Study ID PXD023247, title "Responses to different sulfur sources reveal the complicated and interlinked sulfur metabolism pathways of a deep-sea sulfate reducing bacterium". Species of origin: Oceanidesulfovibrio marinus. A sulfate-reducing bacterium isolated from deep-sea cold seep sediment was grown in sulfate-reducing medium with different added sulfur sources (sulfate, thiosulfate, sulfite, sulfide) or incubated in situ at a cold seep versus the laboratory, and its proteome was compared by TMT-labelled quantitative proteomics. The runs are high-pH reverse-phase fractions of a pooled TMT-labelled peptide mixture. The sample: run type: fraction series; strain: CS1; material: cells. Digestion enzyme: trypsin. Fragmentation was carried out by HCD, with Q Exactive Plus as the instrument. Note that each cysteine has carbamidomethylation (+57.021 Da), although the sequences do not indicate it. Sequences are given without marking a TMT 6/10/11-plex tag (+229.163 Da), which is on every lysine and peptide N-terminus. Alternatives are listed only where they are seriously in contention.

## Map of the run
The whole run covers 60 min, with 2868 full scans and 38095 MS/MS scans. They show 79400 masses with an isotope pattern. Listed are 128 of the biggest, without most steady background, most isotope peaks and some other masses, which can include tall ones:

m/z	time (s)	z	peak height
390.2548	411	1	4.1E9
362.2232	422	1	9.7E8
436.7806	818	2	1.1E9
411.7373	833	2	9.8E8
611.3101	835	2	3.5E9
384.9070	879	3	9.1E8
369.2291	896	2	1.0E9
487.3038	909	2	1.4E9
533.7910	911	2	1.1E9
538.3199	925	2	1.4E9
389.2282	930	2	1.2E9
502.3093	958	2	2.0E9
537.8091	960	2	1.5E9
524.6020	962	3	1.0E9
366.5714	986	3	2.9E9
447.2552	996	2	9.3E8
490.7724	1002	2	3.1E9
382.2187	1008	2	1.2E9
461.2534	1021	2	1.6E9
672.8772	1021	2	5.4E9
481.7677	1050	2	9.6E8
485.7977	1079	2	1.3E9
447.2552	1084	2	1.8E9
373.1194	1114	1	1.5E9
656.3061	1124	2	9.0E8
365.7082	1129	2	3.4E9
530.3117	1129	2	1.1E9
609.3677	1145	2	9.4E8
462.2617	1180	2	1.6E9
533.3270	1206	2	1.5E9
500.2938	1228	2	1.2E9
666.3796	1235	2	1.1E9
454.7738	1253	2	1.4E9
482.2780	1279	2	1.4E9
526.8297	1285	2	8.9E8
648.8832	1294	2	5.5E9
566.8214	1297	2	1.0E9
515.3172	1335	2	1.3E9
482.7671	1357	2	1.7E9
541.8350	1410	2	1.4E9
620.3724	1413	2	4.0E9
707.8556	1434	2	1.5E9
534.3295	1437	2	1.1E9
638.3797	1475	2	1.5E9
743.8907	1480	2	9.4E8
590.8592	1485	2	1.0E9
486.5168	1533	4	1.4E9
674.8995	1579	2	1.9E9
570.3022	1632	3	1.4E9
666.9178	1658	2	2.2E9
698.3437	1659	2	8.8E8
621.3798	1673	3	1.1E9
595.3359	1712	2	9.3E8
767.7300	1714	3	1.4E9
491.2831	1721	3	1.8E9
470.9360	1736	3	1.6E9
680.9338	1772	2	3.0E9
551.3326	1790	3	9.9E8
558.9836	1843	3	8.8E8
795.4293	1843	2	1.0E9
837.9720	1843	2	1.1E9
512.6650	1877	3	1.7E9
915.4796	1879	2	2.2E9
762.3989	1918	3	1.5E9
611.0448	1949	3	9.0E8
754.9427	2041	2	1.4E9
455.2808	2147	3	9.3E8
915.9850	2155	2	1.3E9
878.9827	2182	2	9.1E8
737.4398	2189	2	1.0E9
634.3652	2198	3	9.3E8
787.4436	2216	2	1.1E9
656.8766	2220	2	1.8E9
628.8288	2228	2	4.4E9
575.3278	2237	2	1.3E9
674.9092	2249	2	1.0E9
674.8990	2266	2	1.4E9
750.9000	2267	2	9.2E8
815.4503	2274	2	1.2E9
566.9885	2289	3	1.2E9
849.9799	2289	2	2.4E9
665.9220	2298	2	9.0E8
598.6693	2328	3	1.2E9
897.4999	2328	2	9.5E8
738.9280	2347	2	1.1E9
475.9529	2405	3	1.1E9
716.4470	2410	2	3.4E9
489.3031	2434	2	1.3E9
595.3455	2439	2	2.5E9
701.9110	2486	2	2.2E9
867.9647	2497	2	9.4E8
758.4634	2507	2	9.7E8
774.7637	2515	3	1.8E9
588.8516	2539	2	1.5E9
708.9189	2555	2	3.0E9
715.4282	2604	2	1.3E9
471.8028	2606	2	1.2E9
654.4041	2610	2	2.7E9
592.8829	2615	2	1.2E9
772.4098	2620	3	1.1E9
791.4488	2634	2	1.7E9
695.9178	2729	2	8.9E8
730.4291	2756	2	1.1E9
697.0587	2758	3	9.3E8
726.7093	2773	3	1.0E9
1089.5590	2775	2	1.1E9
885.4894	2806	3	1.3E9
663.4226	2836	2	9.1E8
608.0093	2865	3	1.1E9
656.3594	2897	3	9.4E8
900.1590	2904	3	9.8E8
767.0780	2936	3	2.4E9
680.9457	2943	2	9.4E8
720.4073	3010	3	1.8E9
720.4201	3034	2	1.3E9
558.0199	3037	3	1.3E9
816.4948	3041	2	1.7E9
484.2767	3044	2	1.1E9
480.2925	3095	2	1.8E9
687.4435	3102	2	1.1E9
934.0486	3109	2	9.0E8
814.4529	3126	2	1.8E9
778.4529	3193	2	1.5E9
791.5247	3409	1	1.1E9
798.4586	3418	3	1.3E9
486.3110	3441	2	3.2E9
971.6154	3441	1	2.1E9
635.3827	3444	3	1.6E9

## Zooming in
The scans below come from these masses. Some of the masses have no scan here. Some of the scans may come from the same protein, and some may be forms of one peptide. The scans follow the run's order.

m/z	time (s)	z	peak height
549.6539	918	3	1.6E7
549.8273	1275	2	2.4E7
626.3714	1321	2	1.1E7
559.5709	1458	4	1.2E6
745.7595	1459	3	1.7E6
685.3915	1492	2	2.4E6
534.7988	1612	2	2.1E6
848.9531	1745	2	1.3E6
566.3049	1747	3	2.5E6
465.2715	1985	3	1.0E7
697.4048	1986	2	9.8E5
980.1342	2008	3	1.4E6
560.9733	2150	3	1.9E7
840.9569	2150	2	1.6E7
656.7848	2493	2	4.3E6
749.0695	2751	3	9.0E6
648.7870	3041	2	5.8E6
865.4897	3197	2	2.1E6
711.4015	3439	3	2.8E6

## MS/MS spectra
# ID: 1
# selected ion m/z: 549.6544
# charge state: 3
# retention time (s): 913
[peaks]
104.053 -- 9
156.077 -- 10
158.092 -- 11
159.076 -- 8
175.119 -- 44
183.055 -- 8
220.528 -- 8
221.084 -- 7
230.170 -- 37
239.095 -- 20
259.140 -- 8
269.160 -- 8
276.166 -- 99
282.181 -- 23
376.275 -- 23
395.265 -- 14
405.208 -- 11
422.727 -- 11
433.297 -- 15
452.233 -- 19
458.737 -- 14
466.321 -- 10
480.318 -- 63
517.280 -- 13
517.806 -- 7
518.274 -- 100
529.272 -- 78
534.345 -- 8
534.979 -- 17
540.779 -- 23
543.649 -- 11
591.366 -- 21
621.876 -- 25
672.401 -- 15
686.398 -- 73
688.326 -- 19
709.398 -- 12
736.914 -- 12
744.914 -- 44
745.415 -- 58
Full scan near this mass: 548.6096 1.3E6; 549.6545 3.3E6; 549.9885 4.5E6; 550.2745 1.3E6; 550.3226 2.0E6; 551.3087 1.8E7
Fragment ions:
- 175.119: y1
- 276.166: y2
- 405.208: y3
- 688.326: y6
- 480.318: b5^2
- 621.876: b8^2
- 686.398: b9^2
- 736.914: b10^2
- 158.092: y1-17
- 259.140: y2-17
- 543.649: precursor-18^3
- 230.170: whole tag
Peptide: SATIKPGEETR
Posterior probability: 55%
Protein: PEGA domain-containing protein (E8L03_02425, A0ABX6NB87), if the peptide is right

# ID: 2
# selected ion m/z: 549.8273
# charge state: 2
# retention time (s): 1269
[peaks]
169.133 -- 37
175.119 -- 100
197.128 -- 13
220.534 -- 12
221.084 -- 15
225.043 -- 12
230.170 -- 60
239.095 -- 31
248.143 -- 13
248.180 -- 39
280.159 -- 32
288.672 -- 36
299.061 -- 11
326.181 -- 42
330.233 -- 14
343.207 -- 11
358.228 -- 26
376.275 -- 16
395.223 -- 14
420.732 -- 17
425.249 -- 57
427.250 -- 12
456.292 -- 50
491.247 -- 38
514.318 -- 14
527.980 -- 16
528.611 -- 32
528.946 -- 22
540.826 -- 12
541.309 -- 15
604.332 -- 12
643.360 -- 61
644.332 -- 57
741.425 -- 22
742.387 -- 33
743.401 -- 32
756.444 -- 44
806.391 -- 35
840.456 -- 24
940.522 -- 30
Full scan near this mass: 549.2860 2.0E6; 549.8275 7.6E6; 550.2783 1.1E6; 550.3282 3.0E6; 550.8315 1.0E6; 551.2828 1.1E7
Fragment ions:
- 175.119: y1
- 343.207: y3
- 456.292: y4
- 741.425: y7
- 358.228: b1
- 514.318: b3
- 643.360: b4
- 756.444: b5
- 326.181: y3-17
- 330.233: a1
- 540.826: precursor-18^2
- 541.309: precursor-17^2
- 230.170: whole tag
Peptide: QGVELPAR
Posterior probability: 99%
Protein: PEGA domain-containing protein (E8L03_02425, A0ABX6NB87)

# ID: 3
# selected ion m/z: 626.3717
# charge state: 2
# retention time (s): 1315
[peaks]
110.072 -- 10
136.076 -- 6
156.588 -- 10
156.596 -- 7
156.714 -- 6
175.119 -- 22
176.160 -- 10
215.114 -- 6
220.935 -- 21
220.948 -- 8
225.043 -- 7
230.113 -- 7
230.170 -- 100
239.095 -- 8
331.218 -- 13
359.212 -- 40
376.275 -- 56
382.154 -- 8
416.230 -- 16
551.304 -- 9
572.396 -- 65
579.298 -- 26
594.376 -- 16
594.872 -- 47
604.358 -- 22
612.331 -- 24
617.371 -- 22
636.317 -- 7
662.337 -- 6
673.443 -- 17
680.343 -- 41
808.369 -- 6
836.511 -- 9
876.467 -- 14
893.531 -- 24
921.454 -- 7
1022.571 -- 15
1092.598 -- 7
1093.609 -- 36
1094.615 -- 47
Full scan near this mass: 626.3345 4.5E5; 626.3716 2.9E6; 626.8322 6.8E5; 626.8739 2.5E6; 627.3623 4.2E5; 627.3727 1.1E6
Fragment ions:
- 376.275: y1
- 572.396: y3
- 673.443: y4
- 836.511: y5
- 893.531: y6
- 359.212: b1
- 416.230: b2
- 579.298: b3
- 680.343: b4
- 876.467: b6
- 662.337: b4-18
- 331.218: a1
- 551.304: a3
- 617.371: precursor-18^2
- 136.076: imm. Y
- 230.170: whole tag
Peptide: EGYTPVK
Posterior probability: 99%
Protein: PEGA domain-containing protein (E8L03_02425, A0ABX6NB87)

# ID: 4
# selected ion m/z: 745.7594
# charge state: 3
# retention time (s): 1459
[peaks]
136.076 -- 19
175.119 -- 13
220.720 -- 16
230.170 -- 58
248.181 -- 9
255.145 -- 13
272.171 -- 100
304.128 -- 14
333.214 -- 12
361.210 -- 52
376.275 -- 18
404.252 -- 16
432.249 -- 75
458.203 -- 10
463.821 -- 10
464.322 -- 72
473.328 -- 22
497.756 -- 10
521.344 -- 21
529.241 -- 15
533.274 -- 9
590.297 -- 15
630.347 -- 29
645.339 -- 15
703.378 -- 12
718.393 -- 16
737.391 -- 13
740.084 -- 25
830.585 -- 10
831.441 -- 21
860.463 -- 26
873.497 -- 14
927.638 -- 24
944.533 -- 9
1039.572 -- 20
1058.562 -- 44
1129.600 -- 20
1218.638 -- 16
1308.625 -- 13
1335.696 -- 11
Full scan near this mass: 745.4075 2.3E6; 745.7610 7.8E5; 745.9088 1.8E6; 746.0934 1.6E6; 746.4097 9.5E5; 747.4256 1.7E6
Fragment ions:
- 376.275: y1
- 830.585: y3
- 927.638: y4
- 464.322: y4^2
- 521.344: y5^2
- 590.297: b4
- 703.378: b5
- 831.441: b6
- 1308.625: b10
- 740.084: precursor-17^3
- 136.076: imm. Y
- 230.170: whole tag
Peptide: SDGTIQYAENPPKK
Posterior probability: 99%
Protein: Alpha-1,4-glucan:maltose-1-phosphate maltosyltransferase (glgE, A0ABX6NFE2)

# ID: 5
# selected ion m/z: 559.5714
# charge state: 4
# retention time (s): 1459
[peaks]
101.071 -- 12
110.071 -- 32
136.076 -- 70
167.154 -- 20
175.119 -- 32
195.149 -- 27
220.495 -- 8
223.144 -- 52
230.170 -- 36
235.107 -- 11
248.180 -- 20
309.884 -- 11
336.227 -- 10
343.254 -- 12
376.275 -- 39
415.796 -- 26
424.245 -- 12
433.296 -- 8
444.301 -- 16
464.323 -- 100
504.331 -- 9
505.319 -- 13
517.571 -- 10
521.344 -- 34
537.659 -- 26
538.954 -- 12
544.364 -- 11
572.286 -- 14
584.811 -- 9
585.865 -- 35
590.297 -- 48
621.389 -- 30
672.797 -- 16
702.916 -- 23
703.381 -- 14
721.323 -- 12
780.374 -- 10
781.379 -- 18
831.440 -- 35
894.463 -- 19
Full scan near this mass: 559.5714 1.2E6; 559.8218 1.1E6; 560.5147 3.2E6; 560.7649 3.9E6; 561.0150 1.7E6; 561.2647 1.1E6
Same neutral mass as scan 4, at another charge and at about the same time. Shared peaks include that scan's b4, b5, b6, y1, y4^2 and y5^2.
Fragment ions:
- 376.275: y1
- 415.796: y3^2
- 464.323: y4^2
- 309.884: y4^3
- 521.344: y5^2
- 585.865: y6^2
- 621.389: y7^2
- 702.916: y8^2
- 590.297: b4
- 703.381: b5
- 831.440: b6
- 572.286: b4-18
- 235.107: int. YA
- 101.071: imm. Q
- 136.076: imm. Y
- 230.170: whole tag
Peptide: SDGTIQYAENPPKK
Posterior probability: 99%
Protein: Alpha-1,4-glucan:maltose-1-phosphate maltosyltransferase (glgE, A0ABX6NFE2)

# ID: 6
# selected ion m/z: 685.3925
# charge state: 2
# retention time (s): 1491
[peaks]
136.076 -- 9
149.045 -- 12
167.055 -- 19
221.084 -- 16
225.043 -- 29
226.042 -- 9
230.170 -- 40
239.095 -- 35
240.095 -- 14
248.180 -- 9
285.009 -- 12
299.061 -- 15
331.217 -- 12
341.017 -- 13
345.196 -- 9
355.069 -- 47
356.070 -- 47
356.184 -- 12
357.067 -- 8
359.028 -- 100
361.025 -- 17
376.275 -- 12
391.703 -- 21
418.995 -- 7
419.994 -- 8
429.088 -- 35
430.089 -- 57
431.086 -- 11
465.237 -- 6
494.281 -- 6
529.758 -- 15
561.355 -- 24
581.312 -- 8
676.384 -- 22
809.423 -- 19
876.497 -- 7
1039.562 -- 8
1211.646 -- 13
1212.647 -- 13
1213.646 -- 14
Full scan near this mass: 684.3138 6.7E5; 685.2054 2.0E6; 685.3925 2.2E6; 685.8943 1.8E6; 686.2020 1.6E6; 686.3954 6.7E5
Fragment ions:
- 376.275: y1
- 561.355: y3
- 676.384: y4
- 876.497: y6
- 1039.562: y7
- 331.217: b1
- 494.281: b2
- 581.312: b3
- 809.423: b5
- 136.076: imm. Y
- 230.170: whole tag
Peptide: TYSLDANK
Posterior probability: 99%
Protein: PEGA domain-containing protein (E8L03_02425, A0ABX6NB87)

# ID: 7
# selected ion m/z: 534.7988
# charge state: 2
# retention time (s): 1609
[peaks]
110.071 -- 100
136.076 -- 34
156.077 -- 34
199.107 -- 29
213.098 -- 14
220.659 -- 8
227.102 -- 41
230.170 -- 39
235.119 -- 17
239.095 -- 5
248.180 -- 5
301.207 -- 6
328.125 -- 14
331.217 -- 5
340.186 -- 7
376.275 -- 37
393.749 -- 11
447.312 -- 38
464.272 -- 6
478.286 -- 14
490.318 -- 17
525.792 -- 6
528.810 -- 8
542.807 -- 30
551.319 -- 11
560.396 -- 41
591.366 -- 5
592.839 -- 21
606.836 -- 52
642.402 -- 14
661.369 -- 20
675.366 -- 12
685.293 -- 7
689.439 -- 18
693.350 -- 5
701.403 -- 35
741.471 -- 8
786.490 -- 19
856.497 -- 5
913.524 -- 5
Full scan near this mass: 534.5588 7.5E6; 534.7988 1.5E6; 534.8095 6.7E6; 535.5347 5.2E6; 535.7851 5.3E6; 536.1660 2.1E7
Fragment ions:
- 156.077: y1
- 213.098: y2
- 328.125: y3
- 301.207: b1
- 642.402: b4
- 741.471: b5
- 856.497: b6
- 913.524: b7
- 525.792: precursor-18^2
- 110.071: imm. H
- 230.170: whole tag
Peptide: ADILVDGH
Posterior probability: 98%
Protein: Alpha-1,4-glucan:maltose-1-phosphate maltosyltransferase (glgE, A0ABX6NFE2)

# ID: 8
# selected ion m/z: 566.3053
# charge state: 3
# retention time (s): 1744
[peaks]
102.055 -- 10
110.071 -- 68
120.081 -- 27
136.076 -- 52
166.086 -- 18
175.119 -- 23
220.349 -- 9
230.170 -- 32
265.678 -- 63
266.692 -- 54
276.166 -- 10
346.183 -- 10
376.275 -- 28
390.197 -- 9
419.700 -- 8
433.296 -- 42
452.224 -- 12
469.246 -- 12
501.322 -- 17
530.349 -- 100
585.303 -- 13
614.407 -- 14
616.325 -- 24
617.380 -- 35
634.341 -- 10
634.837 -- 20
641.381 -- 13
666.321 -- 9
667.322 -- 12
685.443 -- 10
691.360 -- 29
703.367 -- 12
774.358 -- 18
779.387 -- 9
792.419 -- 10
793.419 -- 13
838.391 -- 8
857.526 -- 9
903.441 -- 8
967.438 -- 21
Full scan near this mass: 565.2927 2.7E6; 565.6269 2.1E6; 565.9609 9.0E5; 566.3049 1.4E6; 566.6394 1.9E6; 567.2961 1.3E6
Fragment ions:
- 376.275: y1
- 433.296: y2
- 530.349: y3
- 265.678: y3^2
- 617.380: y4
- 634.341: b3
- 691.360: b4
- 838.391: b5
- 967.438: b6
- 616.325: b3-18
- 903.441: b6-64
- 102.055: imm. E
- 120.081: imm. F
- 230.170: whole tag
Peptide: FEQGM[+15.9949]ELSPGK
Posterior probability: 99%
Protein: PEGA domain-containing protein (E8L03_02425, A0ABX6NB87)
Apparently also in the isolation window: GITIATAHVEYETDKR (4+), giving y1 175.119, b3 501.322, b4 614.407, b5 685.443, b7 857.526

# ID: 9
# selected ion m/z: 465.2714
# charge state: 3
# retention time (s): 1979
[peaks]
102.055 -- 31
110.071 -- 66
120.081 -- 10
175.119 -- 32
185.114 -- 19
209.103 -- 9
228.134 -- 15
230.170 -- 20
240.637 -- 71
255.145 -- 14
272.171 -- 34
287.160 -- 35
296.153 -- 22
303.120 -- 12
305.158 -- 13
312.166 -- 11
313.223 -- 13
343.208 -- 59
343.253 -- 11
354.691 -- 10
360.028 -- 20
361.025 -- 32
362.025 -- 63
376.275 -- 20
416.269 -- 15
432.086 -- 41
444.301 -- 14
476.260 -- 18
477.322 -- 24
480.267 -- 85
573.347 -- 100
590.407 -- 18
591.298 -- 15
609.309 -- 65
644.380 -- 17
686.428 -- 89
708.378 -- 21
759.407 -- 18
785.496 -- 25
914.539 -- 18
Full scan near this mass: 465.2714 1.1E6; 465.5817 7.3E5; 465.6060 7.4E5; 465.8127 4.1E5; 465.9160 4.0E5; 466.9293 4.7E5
Fragment ions:
- 175.119: y1
- 272.171: y2
- 343.208: y3
- 480.267: y4
- 240.637: y4^2
- 609.309: y5
- 305.158: y5^2
- 708.378: y6
- 354.691: y6^2
- 343.253: b1
- 444.301: b2
- 573.347: b3
- 686.428: b4
- 785.496: b5
- 914.539: b6
- 255.145: y2-17
- 591.298: y5-18
- 296.153: y5-18^2
- 209.103: int. HA
- 102.055: imm. E
- 110.071: imm. H
- 230.170: whole tag
Peptide: LTELVEHAPR
Posterior probability: 99%
Protein: Alpha-1,4-glucan:maltose-1-phosphate maltosyltransferase (glgE, A0ABX6NFE2)

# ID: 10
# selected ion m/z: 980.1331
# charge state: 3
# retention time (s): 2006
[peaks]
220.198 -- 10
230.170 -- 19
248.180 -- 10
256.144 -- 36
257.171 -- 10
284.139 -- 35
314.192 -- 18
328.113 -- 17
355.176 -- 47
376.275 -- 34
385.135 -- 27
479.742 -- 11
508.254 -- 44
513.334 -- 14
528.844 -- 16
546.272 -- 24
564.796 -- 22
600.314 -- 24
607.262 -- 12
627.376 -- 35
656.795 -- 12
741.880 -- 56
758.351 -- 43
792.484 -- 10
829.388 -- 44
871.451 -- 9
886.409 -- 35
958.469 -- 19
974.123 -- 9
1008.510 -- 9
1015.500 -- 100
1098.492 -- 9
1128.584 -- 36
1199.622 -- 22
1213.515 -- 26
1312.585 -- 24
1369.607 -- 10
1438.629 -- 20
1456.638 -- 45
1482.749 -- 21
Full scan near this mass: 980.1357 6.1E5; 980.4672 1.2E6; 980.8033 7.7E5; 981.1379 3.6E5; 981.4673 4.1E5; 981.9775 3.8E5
Fragment ions:
- 376.275: y1
- 513.334: y2
- 257.171: y2^2
- 627.376: y4
- 314.192: y4^2
- 871.451: y6
- 479.742: y7^2
- 1015.500: y8
- 508.254: y8^2
- 1128.584: y9
- 564.796: y9^2
- 1199.622: y10
- 600.314: y10^2
- 1482.749: y12
- 741.880: y12^2
- 546.272: b3
- 758.351: b5
- 829.388: b6
- 886.409: b7
- 1098.492: b9
- 1213.515: b10
- 1312.585: b11
- 1369.607: b12
- 1456.638: b13
- 1438.629: b13-18
- 974.123: precursor-18^3
- 256.144: int. PW-28
- 284.139: int. PW
- 328.113: int. PDD
- 355.176: int. PWA
- 385.135: int. GPDD
- 230.170: whole tag
Peptide: DNSPDAGPDDVGSPWAIGSEDGGHK
Posterior probability: 99%
Protein: Alpha-1,4-glucan:maltose-1-phosphate maltosyltransferase (glgE, A0ABX6NFE2)

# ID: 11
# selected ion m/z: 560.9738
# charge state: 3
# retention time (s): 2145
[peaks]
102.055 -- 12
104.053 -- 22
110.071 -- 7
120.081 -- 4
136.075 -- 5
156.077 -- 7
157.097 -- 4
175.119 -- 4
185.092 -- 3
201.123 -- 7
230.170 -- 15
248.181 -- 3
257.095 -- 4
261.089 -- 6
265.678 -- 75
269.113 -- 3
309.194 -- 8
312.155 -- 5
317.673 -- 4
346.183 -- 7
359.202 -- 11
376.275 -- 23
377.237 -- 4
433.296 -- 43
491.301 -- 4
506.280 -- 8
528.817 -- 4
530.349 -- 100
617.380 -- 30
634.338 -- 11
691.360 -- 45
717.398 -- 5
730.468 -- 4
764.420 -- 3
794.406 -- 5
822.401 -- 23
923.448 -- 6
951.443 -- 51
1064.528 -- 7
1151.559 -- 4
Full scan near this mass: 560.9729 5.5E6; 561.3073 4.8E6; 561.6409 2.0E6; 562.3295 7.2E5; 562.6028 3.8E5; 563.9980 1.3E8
Relative to scan 8, this peptide measures about 15.99 Da lighter. The peaks in common include scan 8's b3, b4, y1, y2, y3, y3^2 and y4. Shifted by that mass: that scan's b5 to 822.401, b6 to 951.443.
Fragment ions:
- 376.275: y1
- 433.296: y2
- 530.349: y3
- 265.678: y3^2
- 617.380: y4
- 309.194: y4^2
- 730.468: y5
- 377.237: b1
- 506.280: b2
- 634.338: b3
- 691.360: b4
- 822.401: b5
- 951.443: b6
- 1064.528: b7
- 1151.559: b8
- 794.406: a5
- 923.448: a6
- 157.097: int. SP-28
- 185.092: int. SP
- 201.123: int. LS
- 261.089: int. ME
- 102.055: imm. E
- 104.053: imm. M
- 120.081: imm. F
- 230.170: whole tag
Peptide: FEQGMELSPGK
Posterior probability: 99%
Protein: PEGA domain-containing protein (E8L03_02425, A0ABX6NB87)

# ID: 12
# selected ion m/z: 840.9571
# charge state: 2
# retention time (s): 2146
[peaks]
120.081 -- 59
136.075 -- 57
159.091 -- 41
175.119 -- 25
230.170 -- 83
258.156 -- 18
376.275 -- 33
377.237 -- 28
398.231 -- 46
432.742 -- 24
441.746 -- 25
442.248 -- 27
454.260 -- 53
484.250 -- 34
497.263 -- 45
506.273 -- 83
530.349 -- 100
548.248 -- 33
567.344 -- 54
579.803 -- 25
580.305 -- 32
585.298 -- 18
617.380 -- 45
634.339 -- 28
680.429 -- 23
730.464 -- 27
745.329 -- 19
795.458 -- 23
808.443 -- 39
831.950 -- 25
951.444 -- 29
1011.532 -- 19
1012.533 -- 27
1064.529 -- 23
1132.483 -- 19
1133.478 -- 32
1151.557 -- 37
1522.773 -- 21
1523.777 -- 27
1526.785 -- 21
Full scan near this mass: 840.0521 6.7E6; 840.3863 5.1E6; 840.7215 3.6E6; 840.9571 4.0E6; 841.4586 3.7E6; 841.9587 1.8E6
The same neutral mass as scan 11, at another charge and at about the same time. Shared peaks include scan 11's b3, b6, b7, b8, y1, y3, y4 and y5.
Fragment ions:
- 376.275: y1
- 530.349: y3
- 617.380: y4
- 730.464: y5
- 377.237: b1
- 634.339: b3
- 951.444: b6
- 1064.529: b7
- 1151.557: b8
- 579.803: y9-17^2
- 831.950: precursor-18^2
- 120.081: imm. F
- 230.170: whole tag
- 580.305: y9-17^2+i
Peptide: FEQGMELSPGK
Posterior probability: 99%
Protein: PEGA domain-containing protein (E8L03_02425, A0ABX6NB87)
Apparently also in the isolation window: SHIIDSEFYGGSWCTPEM[+15.9949]R (3+), giving y1 175.119, b2 454.260, y4 548.248, b3 567.344, b4 680.429, b5 795.458, b7 1011.532

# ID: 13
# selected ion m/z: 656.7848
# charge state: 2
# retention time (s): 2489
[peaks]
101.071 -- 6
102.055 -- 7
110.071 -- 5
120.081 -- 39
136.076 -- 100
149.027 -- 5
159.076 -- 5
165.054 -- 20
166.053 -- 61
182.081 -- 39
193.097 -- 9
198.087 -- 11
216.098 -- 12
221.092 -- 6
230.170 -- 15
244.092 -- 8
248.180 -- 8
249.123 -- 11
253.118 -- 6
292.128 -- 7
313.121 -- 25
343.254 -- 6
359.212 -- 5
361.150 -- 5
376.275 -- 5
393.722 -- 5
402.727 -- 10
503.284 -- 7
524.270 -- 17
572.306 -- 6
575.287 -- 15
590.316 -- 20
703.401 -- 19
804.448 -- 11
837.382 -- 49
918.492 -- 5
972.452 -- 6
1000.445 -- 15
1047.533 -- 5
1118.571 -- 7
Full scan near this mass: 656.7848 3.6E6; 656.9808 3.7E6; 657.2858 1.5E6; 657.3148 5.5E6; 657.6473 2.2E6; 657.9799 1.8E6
Fragment ions:
- 166.053: y1
- 313.121: y2
- 359.212: b1
- 575.287: b3
- 837.382: b5
- 1000.445: b6
- 249.123: y2-64
- 972.452: a6
- 102.055: imm. E
- 120.081: imm. F
- 136.076: imm. Y
- 230.170: whole tag
Peptide: ETDFDYFM[+15.9949]
Posterior probability: 99%
Protein: Alpha-1,4-glucan:maltose-1-phosphate maltosyltransferase (glgE, A0ABX6NFE2)

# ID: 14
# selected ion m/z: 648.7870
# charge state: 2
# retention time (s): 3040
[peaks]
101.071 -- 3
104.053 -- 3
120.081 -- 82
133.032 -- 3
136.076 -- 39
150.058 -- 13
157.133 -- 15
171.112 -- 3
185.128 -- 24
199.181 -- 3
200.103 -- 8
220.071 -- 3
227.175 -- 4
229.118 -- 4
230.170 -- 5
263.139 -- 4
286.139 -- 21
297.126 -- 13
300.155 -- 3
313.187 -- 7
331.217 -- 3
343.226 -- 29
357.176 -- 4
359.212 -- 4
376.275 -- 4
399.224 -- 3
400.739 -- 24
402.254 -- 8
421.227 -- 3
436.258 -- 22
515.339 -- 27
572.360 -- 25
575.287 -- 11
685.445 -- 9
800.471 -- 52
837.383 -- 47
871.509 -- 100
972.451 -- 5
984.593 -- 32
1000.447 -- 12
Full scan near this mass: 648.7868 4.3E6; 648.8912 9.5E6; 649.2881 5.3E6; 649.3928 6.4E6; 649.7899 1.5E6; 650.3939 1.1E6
Relative to scan 13, this peptide measures about 16.00 Da lighter. Recurring here: scan 13's b1, b3, b5 and b6. Moved by the same mass: that scan's y1 to 150.058, y2 to 297.126.
Fragment ions:
- 150.058: y1
- 297.126: y2
- 359.212: b1
- 575.287: b3
- 837.383: b5
- 1000.447: b6
- 331.217: a1
- 972.451: a6
- 104.053: imm. M
- 120.081: imm. F
- 136.076: imm. Y
- 230.170: whole tag
Peptide: ETDFDYFM
Posterior probability: 99%
Protein: Alpha-1,4-glucan:maltose-1-phosphate maltosyltransferase (glgE, A0ABX6NFE2)

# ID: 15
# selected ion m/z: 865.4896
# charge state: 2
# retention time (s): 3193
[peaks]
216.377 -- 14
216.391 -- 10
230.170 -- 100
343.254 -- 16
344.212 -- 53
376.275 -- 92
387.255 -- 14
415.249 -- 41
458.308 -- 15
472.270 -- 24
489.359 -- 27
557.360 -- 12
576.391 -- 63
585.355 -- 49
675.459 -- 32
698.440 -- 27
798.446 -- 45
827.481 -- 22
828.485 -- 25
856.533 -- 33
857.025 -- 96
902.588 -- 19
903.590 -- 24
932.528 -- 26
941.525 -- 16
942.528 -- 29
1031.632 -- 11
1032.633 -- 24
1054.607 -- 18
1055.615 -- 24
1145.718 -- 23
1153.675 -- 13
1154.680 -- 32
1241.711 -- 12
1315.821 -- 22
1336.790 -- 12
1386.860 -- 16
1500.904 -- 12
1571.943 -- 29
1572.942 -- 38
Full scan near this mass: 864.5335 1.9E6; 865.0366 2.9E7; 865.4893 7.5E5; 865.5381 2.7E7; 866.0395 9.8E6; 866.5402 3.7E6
Fragment ions:
- 458.308: y4
- 798.446: y7
- 343.254: b1
- 932.528: b6
- 230.170: whole tag
Peptide: LFVDIDPQDAVIR
Posterior probability: 90%
Protein: PEGA domain-containing protein (E8L03_02425, A0ABX6NB87)
Apparently also in the isolation window: NAGLLENIVSLK (2+), giving y1 376.275, b2 415.249, b3 472.270, y2 489.359, y3 576.391, b4 585.355, y4 675.459, b5 698.440, b6 827.481, y6 902.588, b7 941.525, y7 1031.632, b8 1054.607, b9 1153.675

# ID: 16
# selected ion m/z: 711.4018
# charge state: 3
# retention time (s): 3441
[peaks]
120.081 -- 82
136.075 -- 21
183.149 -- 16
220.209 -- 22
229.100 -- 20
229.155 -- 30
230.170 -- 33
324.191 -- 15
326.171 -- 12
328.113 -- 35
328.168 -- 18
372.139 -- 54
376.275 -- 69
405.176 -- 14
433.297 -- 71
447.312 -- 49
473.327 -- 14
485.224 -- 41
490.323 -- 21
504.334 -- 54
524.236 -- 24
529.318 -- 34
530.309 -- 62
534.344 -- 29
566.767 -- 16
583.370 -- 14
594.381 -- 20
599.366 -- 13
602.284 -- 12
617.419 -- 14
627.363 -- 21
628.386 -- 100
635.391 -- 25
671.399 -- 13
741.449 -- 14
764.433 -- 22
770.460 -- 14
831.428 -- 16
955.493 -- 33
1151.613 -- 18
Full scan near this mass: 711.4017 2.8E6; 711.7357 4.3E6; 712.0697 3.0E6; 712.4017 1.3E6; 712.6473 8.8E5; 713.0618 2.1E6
Fragment ions:
- 376.275: y1
- 447.312: y2
- 594.381: y3
- 741.449: y4
- 490.323: b2
- 120.081: imm. F
- 230.170: whole tag
Peptide: FLPTDNDFVIFFAK
Posterior probability: 70%
Protein: Alpha-1,4-glucan:maltose-1-phosphate maltosyltransferase (glgE, A0ABX6NFE2), if the peptide is right

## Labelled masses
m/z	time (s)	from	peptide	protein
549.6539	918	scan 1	SATIKPGEETR (uncertain)	PEGA domain-containing protein (A0ABX6NB87), if the peptide is right
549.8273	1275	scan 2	QGVELPAR	PEGA domain-containing protein (A0ABX6NB87)
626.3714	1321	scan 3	EGYTPVK	PEGA domain-containing protein (A0ABX6NB87)
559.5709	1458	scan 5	SDGTIQYAENPPKK	glgE
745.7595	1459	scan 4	SDGTIQYAENPPKK	glgE
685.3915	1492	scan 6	TYSLDANK	PEGA domain-containing protein (A0ABX6NB87)
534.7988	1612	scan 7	ADILVDGH	glgE
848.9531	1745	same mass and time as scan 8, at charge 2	FEQGM[+15.9949]ELSPGK	PEGA domain-containing protein (A0ABX6NB87)
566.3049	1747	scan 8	FEQGM[+15.9949]ELSPGK	PEGA domain-containing protein (A0ABX6NB87)
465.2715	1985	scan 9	LTELVEHAPR	glgE
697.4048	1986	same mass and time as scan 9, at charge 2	LTELVEHAPR	glgE
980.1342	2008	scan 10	DNSPDAGPDDVGSPWAIGSEDGGHK	glgE
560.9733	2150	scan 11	FEQGMELSPGK	PEGA domain-containing protein (A0ABX6NB87)
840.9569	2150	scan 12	FEQGMELSPGK	PEGA domain-containing protein (A0ABX6NB87)
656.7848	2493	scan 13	ETDFDYFM[+15.9949]	glgE
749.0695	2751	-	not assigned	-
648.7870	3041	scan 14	ETDFDYFM	glgE
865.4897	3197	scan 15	LFVDIDPQDAVIR	PEGA domain-containing protein (A0ABX6NB87)
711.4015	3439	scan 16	FLPTDNDFVIFFAK (uncertain)	glgE, if the peptide is right

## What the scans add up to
- Scans 2, 3, 6, 8, 11, 12 and 15: 5 peptides of PEGA domain-containing protein (E8L03_02425, A0ABX6NB87). These scans cover residues 117-129, 139-154, 234-240 and 396-406 of its 571 residues. Scan 1 may belong here too.
- Scans 4, 5, 7, 9, 10, 13 and 14: 5 peptides of Alpha-1,4-glucan:maltose-1-phosphate maltosyltransferase (glgE, A0ABX6NFE2). These scans cover residues 36-43, 250-274, 327-340, 444-453 and 657-664 of its 664 residues. Scan 16 may belong here too.